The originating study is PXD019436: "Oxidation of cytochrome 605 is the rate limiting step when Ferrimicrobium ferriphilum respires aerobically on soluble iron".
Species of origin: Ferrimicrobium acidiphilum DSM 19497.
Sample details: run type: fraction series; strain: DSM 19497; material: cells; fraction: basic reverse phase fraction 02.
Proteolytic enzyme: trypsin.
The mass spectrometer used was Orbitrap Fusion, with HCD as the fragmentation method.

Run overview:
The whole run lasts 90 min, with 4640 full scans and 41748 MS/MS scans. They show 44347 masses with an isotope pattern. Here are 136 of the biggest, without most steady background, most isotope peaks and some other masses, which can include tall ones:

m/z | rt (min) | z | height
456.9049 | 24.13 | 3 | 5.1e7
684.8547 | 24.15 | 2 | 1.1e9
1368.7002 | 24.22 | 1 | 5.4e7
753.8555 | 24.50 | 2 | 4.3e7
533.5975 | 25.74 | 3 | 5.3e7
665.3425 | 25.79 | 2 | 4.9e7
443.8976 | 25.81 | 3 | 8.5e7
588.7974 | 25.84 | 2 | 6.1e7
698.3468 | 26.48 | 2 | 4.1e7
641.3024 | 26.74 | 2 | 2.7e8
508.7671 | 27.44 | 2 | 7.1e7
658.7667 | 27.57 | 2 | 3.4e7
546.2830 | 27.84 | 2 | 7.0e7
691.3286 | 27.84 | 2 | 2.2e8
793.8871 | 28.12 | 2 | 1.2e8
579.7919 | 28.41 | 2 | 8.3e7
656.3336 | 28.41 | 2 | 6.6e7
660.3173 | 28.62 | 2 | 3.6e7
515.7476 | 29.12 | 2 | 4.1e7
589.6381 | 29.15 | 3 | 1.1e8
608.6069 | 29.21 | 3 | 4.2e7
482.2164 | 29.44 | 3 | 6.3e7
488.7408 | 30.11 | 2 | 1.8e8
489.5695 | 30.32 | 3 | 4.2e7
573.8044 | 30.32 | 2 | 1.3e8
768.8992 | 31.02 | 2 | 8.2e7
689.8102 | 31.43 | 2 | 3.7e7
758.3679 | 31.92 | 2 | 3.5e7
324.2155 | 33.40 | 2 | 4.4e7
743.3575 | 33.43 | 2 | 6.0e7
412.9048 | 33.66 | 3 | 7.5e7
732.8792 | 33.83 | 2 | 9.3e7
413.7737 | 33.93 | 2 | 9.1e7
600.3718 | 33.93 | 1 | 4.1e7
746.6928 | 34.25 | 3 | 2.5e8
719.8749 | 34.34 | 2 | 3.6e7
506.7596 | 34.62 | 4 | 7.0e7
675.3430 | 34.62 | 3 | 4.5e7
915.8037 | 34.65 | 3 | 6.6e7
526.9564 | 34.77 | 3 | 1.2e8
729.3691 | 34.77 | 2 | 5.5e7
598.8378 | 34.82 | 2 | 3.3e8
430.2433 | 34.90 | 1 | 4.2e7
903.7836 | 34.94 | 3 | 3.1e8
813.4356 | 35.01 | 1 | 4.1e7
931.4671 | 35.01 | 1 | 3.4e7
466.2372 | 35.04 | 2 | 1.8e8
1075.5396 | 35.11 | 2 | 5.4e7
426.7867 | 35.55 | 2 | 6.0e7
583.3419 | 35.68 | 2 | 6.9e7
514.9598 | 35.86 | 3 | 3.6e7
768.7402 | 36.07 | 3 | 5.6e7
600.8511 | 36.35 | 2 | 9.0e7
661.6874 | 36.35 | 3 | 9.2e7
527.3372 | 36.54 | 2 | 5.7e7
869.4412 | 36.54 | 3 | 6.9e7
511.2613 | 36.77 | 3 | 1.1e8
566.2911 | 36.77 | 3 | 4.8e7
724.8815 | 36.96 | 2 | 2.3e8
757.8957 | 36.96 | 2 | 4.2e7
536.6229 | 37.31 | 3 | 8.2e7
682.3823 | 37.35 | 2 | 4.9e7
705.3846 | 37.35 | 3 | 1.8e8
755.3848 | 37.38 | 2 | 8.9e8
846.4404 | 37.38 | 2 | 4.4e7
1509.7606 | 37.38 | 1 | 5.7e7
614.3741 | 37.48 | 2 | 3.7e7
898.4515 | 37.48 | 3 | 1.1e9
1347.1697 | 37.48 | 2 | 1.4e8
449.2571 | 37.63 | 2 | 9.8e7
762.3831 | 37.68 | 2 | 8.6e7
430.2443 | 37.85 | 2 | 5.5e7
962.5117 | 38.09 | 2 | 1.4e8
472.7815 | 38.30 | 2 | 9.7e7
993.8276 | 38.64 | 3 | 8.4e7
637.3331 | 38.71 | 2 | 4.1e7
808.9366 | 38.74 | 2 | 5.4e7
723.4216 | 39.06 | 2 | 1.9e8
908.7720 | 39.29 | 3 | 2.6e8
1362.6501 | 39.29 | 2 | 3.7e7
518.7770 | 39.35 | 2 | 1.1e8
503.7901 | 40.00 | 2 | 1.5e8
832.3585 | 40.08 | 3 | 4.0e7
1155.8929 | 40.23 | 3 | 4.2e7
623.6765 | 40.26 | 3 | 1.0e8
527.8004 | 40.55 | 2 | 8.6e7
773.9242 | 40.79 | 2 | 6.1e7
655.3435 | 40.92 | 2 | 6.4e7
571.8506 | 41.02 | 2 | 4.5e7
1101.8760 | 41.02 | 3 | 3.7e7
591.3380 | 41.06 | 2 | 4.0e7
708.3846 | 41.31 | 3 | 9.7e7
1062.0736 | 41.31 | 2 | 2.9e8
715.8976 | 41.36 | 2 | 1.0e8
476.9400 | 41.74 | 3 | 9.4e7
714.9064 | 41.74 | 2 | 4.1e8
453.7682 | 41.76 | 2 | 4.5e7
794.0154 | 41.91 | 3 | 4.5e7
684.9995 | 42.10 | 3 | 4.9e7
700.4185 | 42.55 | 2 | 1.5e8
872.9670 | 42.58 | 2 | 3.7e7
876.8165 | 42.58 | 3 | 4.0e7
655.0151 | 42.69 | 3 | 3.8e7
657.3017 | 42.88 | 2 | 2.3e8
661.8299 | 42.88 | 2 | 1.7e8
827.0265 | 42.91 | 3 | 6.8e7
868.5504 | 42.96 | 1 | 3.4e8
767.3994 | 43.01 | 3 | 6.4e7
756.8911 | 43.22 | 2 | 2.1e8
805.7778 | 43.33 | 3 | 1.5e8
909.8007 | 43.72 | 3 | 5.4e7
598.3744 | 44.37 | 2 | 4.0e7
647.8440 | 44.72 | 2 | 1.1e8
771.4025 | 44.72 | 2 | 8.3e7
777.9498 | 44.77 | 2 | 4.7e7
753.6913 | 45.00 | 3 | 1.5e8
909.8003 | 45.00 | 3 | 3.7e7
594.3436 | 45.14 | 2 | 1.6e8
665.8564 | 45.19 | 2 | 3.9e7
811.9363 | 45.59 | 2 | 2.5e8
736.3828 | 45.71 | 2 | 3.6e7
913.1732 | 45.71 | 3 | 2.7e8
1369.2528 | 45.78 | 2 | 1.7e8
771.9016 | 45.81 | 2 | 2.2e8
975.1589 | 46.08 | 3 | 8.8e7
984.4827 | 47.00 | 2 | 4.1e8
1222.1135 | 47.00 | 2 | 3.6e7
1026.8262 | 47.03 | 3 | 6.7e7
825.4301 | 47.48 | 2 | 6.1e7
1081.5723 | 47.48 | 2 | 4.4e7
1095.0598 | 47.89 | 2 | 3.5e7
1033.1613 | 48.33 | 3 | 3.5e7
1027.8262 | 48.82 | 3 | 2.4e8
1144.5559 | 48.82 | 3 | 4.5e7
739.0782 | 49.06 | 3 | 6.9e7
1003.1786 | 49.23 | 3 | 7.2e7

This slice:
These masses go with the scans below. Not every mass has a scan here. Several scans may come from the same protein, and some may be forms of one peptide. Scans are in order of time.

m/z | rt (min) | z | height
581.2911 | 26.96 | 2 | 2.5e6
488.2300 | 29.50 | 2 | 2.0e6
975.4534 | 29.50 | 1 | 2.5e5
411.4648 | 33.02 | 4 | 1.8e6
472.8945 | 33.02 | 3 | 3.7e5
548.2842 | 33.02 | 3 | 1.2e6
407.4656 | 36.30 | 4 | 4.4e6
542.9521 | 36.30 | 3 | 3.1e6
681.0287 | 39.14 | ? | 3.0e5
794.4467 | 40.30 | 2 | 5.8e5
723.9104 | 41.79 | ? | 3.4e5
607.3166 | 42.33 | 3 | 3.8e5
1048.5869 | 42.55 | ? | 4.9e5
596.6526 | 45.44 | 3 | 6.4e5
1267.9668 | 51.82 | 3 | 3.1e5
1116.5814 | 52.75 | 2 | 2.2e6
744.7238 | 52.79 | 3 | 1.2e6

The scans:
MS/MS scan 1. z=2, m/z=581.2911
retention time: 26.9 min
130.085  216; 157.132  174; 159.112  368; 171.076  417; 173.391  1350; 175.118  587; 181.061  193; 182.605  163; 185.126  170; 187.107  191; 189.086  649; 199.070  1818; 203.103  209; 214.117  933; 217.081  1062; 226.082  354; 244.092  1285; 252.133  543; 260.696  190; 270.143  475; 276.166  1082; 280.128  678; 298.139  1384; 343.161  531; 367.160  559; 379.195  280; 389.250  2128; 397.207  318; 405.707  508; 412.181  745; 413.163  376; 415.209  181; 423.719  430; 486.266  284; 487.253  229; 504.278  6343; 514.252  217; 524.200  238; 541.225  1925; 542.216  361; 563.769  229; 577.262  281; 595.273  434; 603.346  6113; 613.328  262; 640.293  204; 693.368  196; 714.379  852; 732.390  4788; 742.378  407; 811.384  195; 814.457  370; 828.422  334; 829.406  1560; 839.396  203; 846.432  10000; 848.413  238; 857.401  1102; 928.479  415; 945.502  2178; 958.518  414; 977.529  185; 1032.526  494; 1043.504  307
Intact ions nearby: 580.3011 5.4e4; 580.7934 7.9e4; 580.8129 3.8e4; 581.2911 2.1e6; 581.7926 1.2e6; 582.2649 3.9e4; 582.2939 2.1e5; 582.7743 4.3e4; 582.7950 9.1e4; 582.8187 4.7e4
Ion assignments: y1 175.12, y2 276.17, y3 389.25, y4 504.28, y5 603.35, y6 732.39, y7 846.43, y7^2 423.72, y8 945.50, y9 1032.53, b2 217.08, y4-H2O 486.27, y4-NH3 487.25, y6-H2O 714.38, y7-H2O 828.42, y7-NH3 829.41, y7-NH3^2 415.21, y8-NH3 928.48, b2-H2O 199.07, b3-H2O 298.14, b4-H2O 412.18, b4-NH3 413.16, b5-H2O 541.23, b5-NH3 542.22, b6-H2O 640.29, a2 189.09, internal SV-CO 159.11, internal SV 187.11, internal VN 214.12, internal NE-H2O 226.08, internal NE 244.09, internal VNE 343.16
Top candidate: ESVNEVDLTR
Probability: 0.99

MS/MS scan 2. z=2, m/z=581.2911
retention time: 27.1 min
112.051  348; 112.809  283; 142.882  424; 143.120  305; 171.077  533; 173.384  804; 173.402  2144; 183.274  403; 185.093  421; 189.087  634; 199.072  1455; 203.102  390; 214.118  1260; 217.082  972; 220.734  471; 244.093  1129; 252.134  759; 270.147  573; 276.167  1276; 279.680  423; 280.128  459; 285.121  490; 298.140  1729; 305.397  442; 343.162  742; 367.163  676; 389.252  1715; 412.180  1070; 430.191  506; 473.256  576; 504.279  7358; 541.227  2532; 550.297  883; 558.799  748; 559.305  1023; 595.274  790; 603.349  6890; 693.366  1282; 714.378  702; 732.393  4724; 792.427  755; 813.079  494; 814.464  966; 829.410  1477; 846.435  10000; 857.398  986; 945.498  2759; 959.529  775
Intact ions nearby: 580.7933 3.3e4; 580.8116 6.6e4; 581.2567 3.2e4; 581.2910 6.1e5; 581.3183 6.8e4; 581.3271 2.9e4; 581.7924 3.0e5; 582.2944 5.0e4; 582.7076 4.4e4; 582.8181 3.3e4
Same precursor as scan 1 and at about the same time. Shared peaks include scan 1's b2, y2, y3, y4, y5, y6, y7 and y8.
Ion assignments: y2 276.17, y3 389.25, y4 504.28, y5 603.35, y6 732.39, y7 846.44, y8 945.50, y8^2 473.26, b2 217.08, b4 430.19, y6-H2O 714.38, y7-NH3 829.41, b2-H2O 199.07, b3-H2O 298.14, b4-H2O 412.18, b5-H2O 541.23, a2 189.09, internal VN 214.12, internal NE 244.09, internal VNE 343.16
Top candidate: ESVNEVDLTR
Probability: 0.99

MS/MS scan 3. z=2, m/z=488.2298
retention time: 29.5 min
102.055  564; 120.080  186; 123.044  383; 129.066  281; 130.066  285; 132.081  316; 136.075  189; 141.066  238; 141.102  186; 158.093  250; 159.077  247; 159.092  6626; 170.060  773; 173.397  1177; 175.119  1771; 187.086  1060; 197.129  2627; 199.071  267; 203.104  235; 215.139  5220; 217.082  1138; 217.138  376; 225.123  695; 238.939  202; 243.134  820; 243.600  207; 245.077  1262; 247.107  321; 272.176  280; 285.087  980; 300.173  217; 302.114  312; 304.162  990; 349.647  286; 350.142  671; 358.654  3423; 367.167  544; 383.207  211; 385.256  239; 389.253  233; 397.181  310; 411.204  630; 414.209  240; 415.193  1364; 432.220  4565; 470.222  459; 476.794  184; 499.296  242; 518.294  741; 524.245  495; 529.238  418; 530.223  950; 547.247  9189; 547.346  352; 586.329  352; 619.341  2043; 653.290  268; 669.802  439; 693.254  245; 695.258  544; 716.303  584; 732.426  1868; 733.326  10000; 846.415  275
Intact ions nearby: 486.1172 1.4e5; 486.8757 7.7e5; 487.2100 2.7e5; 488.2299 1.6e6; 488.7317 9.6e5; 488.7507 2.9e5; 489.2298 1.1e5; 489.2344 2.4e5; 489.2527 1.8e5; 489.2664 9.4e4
Ion assignments: y1 175.12, y2 304.16, y3 432.22, y4 547.25, y5 733.33, y5^2 367.17, y6 846.42, b2 243.13, y1-NH3 158.09, y3-H2O 414.21, y3-NH3 415.19, y4-H2O 529.24, y4-NH3 530.22, y5-NH3 716.30, y5-NH3^2 358.65, b2-H2O 225.12, b3-H2O 411.20, a1 102.06, a2 215.14, internal LW-CO 272.18, internal LW 300.17, internal WD 302.11, imm(W) 159.09
Top candidate: ELWDQER
Probability: 0.99

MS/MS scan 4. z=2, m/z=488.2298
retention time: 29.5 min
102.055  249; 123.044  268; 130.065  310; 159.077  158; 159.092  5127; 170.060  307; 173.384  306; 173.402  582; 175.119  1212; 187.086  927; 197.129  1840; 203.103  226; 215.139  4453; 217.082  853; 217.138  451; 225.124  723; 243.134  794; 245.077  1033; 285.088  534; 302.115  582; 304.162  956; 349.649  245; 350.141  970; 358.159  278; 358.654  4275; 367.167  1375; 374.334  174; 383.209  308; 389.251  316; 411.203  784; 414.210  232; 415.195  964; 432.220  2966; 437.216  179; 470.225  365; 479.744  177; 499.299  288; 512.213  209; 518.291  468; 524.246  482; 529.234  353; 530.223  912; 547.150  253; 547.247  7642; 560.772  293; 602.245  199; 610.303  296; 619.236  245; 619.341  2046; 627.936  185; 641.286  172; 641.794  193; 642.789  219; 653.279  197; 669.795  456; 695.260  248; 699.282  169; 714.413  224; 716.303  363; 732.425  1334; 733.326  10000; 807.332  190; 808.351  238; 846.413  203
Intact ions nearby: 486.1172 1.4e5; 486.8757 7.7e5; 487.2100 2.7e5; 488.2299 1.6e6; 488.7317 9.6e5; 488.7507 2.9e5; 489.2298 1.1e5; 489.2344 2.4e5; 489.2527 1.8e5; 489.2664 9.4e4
The same precursor as scan 3 and at about the same time. Recurring here: scan 3's b2, y1, y2, y3, y4, y5, y5^2 and y6.
Ion assignments: y1 175.12, y2 304.16, y3 432.22, y4 547.25, y5 733.33, y5^2 367.17, y6 846.41, b2 243.13, y3-H2O 414.21, y3-NH3 415.20, y4-H2O 529.23, y4-NH3 530.22, y5-NH3 716.30, y5-H2O^2 358.16, y5-NH3^2 358.65, b2-H2O 225.12, b3-H2O 411.20, a1 102.06, a2 215.14, internal WD 302.12, imm(W) 159.09
Top candidate: ELWDQER
Probability: 0.99

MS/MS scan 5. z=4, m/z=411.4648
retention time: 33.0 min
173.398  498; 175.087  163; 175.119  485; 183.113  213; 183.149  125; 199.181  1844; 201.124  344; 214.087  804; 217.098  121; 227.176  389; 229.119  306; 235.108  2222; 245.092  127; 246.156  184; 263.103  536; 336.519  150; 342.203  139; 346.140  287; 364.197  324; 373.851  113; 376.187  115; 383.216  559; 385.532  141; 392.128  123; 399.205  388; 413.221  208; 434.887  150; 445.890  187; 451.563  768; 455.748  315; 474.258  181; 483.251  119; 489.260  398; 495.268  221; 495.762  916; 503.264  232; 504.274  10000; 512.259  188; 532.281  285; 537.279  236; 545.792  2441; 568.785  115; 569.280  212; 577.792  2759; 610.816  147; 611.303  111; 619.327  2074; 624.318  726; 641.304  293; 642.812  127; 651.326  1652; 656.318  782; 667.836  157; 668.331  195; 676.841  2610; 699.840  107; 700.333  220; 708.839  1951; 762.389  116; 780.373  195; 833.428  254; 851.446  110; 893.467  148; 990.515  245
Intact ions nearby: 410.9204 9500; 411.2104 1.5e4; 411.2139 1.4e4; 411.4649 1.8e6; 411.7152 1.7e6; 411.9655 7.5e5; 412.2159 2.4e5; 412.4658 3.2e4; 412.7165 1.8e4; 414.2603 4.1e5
Ion assignments: y1 175.12, y2 246.16, y3 383.22, y4 512.26, y5 641.30, y6^2 399.21, y7^2 455.75, y8^2 504.27, y8^3 336.52, y9^2 577.79, y9^3 385.53, y10^2 651.33, y11^2 708.84, b2 227.18, b3 342.20, y6-NH3 780.37, y7-NH3 893.47, y8-NH3 990.52, y8-H2O^2 495.27, y8-NH3^2 495.76, y9-CH4SO^2 545.79, y9-H2O^2 568.79, y9-NH3^2 569.28, y10-CH4SO^2 619.33, y10-NH3^2 642.81, y11-CH4SO^2 676.84, y11-H2O^2 699.84, y11-NH3^2 700.33, a2 199.18, internal LD-CO 201.12, internal LD 229.12, internal DF-CO 235.11, internal DF 263.10, internal LDF 376.19, internal PIREEH 762.39
Top candidate: LLDFM(ox)PIREEHAR
Probability: 0.99

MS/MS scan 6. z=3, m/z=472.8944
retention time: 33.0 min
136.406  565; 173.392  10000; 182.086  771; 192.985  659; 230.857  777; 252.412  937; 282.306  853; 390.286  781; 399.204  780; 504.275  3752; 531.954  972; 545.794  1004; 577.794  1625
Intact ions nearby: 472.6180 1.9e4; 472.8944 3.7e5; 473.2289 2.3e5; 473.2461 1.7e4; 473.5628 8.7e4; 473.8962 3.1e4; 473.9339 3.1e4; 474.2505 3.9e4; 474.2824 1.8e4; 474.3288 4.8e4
Against scan 5, this peptide measures about 226.17 Da lighter. The two peak together, so the shorter may have broken off the longer in the ion source. Recurring here: that scan's y6^2, y8^2 and y9^2.
Ion assignments: y6^2 399.20, y8^2 504.28, y9^2 577.79, y9-CH4SO^2 545.79
Top candidate: DFM(ox)PIREEHAR
Probability: 0.90

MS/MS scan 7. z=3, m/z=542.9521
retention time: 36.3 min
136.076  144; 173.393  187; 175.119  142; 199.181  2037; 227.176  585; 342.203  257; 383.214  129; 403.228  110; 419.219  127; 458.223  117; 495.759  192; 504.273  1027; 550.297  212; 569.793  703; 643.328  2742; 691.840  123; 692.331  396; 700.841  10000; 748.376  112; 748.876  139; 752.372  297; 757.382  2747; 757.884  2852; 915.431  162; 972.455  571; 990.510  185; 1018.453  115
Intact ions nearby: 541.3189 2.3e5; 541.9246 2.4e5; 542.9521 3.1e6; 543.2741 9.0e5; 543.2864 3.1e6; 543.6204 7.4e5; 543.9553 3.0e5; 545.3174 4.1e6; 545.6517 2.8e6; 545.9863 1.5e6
Relative to scan 5, the neutral mass is about 16.00 Da lighter. Recurring here: that scan's b2, b3, y1, y3 and y8^2. Shifted by that mass, divided by the ion's charge: scan 5's y9^2 to 569.79, y10^2 to 643.33, y11^2 to 700.84.
Ion assignments: y1 175.12, y3 383.21, y8^2 504.27, y9^2 569.79, y10^2 643.33, y11^2 700.84, y12^2 757.38, b2 227.18, b3 342.20, y8-NH3 990.51, y8-NH3^2 495.76, y11-H2O^2 691.84, y11-NH3^2 692.33, y12-H2O^2 748.38, y12-NH3^2 748.88, a2 199.18, y12^2+i 757.88
Top candidate: LLDFMPIREEHAR
Probability: 0.99

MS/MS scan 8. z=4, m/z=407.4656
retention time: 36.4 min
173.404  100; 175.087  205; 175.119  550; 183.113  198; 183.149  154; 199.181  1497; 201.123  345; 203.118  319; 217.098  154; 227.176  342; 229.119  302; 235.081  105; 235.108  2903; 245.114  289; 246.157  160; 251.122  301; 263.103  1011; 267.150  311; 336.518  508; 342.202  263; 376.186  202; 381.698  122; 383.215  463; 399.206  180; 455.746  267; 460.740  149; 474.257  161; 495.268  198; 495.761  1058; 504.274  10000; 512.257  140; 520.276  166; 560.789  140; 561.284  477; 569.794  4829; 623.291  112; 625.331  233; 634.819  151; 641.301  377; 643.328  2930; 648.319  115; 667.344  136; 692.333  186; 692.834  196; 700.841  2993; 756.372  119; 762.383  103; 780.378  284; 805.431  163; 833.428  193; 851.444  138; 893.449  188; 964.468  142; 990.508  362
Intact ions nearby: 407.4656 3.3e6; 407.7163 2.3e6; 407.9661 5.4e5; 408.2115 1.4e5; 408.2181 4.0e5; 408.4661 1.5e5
The same neutral mass as scan 7, at another charge and at about the same time. Shared peaks include scan 7's b2, b3, y1, y3, y8^2, y9^2, y10^2 and y11^2.
Ion assignments: y1 175.12, y2 246.16, y3 383.22, y4 512.26, y5 641.30, y6^2 399.21, y7^2 455.75, y8^2 504.27, y8^3 336.52, y9^2 569.79, y10^2 643.33, y11^2 700.84, b2 227.18, b3 342.20, y5-H2O 623.29, y6-NH3 780.38, y8-NH3 990.51, y8-H2O^2 495.27, y8-NH3^2 495.76, y9-H2O^2 560.79, y9-NH3^2 561.28, y10-NH3^2 634.82, y11-NH3^2 692.33, a2 199.18, internal LD-CO 201.12, internal LD 229.12, internal DF-CO 235.11, internal DF 263.10, internal LDF 376.19, internal PIREE 625.33, y11-NH3^2+i 692.83
Top candidate: LLDFMPIREEHAR
Probability: 0.99

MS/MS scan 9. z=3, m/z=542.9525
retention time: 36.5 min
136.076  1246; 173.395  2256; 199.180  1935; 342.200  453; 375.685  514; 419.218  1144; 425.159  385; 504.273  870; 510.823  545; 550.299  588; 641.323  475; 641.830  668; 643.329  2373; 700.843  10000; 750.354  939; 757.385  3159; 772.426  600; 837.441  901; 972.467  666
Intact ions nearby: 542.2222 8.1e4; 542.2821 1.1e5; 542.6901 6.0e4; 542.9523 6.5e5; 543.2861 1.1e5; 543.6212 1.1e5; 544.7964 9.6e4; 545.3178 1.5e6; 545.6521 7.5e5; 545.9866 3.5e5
The same precursor as scan 7 and at about the same time. The peaks in common include scan 7's b3, y8^2, y10^2, y11^2 and y12^2.
Ion assignments: y8^2 504.27, y10^2 643.33, y11^2 700.84, y12^2 757.39, b3 342.20, a2 199.18
Top candidate: LLDFMPIREEHAR
Probability: 0.90

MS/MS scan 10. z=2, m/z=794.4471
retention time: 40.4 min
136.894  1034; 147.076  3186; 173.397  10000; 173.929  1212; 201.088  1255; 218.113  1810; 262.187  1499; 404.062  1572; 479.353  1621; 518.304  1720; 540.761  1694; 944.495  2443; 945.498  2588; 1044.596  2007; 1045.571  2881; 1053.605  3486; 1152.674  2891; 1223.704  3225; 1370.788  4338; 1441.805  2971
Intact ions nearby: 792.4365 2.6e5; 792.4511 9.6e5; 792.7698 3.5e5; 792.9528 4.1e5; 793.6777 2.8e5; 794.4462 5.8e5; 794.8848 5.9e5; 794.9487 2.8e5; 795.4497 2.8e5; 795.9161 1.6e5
Ion assignments: y1 147.08, y2 218.11, b10 1053.61, b11 1152.67, b12 1223.70, b13 1370.79, b14 1441.81, y2-NH3 201.09, b10-H2O^2 518.30
Top candidate: VREVLGQASLVAFAQ
Probability: 0.90

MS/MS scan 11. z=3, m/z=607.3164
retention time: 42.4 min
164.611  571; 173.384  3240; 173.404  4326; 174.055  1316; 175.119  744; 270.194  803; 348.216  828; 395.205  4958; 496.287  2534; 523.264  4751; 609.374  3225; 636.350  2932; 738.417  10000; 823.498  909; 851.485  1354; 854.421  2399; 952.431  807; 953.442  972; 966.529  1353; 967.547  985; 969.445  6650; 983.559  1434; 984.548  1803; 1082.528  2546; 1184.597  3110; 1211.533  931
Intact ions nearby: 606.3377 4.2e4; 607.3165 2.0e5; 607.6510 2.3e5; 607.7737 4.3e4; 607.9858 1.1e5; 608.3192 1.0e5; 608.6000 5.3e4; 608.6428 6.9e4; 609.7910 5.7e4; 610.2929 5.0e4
Ion assignments: y1 175.12, y3 395.21, y4 523.26, y5 636.35, y6 854.42, y7 969.45, y8 1082.53, b2 270.19, b4 496.29, b5 609.37, b6 738.42, b8 966.53, b9 1184.60
Top candidate: RLPELELDW(diox)LQGYR
Probability: 0.90

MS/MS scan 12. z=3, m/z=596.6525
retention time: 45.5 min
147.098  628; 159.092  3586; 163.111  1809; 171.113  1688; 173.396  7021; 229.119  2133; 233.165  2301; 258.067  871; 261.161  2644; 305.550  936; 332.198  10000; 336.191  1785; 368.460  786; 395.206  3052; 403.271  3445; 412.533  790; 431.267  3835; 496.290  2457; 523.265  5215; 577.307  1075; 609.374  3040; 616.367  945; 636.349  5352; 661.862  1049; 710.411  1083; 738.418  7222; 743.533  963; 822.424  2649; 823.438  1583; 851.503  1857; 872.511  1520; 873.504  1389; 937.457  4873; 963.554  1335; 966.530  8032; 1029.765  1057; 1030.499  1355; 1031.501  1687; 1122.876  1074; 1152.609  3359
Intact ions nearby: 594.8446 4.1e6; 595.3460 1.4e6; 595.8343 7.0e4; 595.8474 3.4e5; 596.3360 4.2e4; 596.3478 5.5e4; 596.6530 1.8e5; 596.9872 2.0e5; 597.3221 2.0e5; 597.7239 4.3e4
Relative to scan 11, this peptide measures about 31.99 Da lighter. Shared peaks include scan 11's b4, b5, b6, b8, y3, y4 and y5. Moved by the same mass: scan 11's b9 to 1152.61, y6 to 822.42, y7 to 937.46.
Ion assignments: y3 395.21, y4 523.27, y5 636.35, y6 822.42, y7 937.46, b4 496.29, b5 609.37, b6 738.42, b7 851.50, b8 966.53, b9 1152.61, internal LD 229.12, imm(W) 159.09
Top candidate: RLPELELDWLQGYR
Probability: 0.99

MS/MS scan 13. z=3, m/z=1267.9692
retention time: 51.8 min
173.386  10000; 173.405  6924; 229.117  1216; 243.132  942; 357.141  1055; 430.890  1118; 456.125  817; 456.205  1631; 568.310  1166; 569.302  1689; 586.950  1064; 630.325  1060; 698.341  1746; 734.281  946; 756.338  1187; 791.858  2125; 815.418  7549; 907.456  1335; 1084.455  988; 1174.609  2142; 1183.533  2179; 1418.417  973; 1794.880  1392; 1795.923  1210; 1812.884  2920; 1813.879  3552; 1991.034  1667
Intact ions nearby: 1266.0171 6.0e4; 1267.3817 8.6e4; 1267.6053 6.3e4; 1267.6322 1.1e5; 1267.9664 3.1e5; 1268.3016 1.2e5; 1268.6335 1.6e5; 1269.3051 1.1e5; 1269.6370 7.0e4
Ion assignments: no assignments
Top candidate: no peptide assigned

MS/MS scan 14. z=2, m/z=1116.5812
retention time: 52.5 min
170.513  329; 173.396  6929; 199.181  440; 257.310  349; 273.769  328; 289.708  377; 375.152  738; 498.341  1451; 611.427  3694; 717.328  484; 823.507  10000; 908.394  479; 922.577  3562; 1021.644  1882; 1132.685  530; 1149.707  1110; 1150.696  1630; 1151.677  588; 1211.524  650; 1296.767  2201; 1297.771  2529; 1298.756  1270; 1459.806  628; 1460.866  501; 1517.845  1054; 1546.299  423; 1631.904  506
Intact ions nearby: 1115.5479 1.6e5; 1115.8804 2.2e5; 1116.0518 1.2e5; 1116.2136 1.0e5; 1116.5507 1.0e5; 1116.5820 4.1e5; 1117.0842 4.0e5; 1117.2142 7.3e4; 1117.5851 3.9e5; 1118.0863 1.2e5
Ion assignments: y4 498.34, y5 611.43, y7 823.51, y8 922.58, y9 1021.64, y10 1150.70, y11 1297.77, y13 1517.85, y14 1631.90, b11 1211.52, y10-H2O 1132.69, a2 199.18
Top candidate: LLGDDSNGYFQ(deam)VVPDLPILR
Probability: 0.60
Close rivals: LLGDDSN(deam)GYFQVVPDLPILR (confidence 0.25)
Too few site-determining ions to place the modification firmly.

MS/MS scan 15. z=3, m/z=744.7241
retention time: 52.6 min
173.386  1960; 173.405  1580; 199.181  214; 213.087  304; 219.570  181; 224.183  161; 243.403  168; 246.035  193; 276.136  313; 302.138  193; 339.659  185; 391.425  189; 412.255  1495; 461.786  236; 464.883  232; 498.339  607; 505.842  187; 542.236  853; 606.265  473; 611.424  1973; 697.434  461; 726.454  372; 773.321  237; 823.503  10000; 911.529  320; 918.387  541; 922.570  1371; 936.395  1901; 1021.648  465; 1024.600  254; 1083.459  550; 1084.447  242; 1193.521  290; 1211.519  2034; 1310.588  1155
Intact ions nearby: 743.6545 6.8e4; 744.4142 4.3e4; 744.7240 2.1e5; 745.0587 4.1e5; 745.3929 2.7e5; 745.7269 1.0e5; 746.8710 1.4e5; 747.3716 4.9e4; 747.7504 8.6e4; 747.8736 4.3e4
Ion assignments: y4 498.34, y5 611.42, y6 726.45, y7 823.50, y7^2 412.26, y8 922.57, y8^2 461.79, y9 1021.65, b9 936.40, b10 1083.46, b11 1211.52, b12 1310.59, b9-H2O 918.39, a2 199.18, internal PD 213.09, internal FQ 276.14
Top candidate: LLGDDSN(deam)GYFQVVPDLPILR
Probability: 0.75

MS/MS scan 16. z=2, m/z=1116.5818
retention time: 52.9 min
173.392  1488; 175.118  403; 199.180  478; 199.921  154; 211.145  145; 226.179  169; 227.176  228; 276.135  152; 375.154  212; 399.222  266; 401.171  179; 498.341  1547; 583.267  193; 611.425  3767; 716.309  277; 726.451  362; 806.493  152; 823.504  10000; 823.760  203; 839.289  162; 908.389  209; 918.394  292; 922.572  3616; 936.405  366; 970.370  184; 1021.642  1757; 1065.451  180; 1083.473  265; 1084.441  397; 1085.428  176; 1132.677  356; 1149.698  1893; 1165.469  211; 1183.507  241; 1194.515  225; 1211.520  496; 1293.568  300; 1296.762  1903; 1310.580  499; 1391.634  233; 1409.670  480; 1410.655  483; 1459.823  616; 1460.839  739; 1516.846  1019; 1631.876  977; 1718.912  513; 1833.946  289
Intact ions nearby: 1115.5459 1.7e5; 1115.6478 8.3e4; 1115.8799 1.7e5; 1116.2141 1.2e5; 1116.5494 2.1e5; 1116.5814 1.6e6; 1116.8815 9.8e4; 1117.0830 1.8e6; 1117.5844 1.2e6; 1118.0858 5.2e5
Ion assignments: y1 175.12, y4 498.34, y5 611.43, y6 726.45, y7 823.50, y8 922.57, y9 1021.64, y10 1149.70, y11 1296.76, y12 1459.82, y13 1516.85, y14 1631.88, y15 1718.91, y16 1833.95, b2 227.18, b4 399.22, b7 716.31, b9 936.41, b10 1083.47, b11 1211.52, b12 1310.58, b13 1409.67, y10-NH3 1132.68, b6-H2O 583.27, b9-H2O 918.39, b10-H2O 1065.45, b12-NH3 1293.57, b13-H2O 1391.63, a2 199.18, internal LP 211.15, internal FQ 276.14, y12+i 1460.84
Top candidate: LLGDDSN(deam)GYFQVVPDLPILR
Probability: 0.99

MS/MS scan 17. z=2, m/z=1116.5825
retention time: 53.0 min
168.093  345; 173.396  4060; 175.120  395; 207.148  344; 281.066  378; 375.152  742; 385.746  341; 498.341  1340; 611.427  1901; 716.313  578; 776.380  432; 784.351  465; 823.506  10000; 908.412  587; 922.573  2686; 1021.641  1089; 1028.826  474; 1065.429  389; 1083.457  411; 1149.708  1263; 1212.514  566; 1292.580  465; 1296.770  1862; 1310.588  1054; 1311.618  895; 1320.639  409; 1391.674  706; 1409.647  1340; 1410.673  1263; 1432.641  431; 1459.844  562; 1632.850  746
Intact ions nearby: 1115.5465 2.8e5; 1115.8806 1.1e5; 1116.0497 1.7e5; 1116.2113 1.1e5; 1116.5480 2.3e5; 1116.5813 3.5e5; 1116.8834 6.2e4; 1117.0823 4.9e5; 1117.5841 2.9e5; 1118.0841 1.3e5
Same precursor as scan 16 and at about the same time. Shared peaks include that scan's y4, y5, y7, y8, y9, y10, y11 and y12.
Ion assignments: y1 175.12, y4 498.34, y5 611.43, y7 823.51, y8 922.57, y9 1021.64, y10 1149.71, y11 1296.77, y12 1459.84, b7 716.31, b10 1083.46, b12 1310.59, b13 1409.65, b12-H2O 1292.58
Top candidate: LLGDDSN(deam)GYFQVVPDLPILR
Probability: 0.85

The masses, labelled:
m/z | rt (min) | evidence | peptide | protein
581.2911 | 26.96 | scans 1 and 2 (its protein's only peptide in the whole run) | ESVNEVDLTR | cbbL (rests on one peptide)
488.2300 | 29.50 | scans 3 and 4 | ELWDQER | Trehalase (A0A0D8FX71)
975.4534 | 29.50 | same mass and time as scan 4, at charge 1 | ELWDQER | Trehalase (A0A0D8FX71)
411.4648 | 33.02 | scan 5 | LLDFM(ox)PIREEHAR | Trehalase (A0A0D8FX71)
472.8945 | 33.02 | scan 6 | DFM(ox)PIREEHAR | Trehalase (A0A0D8FX71)
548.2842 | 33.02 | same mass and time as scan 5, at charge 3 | LLDFM(ox)PIREEHAR | Trehalase (A0A0D8FX71)
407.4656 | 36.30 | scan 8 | LLDFMPIREEHAR | Trehalase (A0A0D8FX71)
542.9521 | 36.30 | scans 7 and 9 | LLDFMPIREEHAR | Trehalase (A0A0D8FX71)
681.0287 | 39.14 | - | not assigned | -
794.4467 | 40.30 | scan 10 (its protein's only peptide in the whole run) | VREVLGQASLVAFAQ | tsf (rests on one peptide)
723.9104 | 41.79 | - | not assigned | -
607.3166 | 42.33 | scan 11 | RLPELELDW(diox)LQGYR | Trehalase (A0A0D8FX71)
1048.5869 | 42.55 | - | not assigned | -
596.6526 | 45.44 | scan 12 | RLPELELDWLQGYR | Trehalase (A0A0D8FX71)
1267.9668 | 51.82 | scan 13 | not assigned | -
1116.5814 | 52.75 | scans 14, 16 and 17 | LLGDDSN(deam)GYFQVVPDLPILR | Trehalase (A0A0D8FX71)
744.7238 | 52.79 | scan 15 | LLGDDSN(deam)GYFQVVPDLPILR (uncertain) | Trehalase (A0A0D8FX71), if the peptide is right

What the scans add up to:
- Scans 3, 4, 5, 6, 7, 8, 9, 11, 12, 14, 16 and 17: 5 peptides of Trehalase (FEAC_05640, A0A0D8FX71). These scans cover residues 43-62, 87-99, 312-325 and 426-432 of its 595 residues. Scan 15 may belong here too.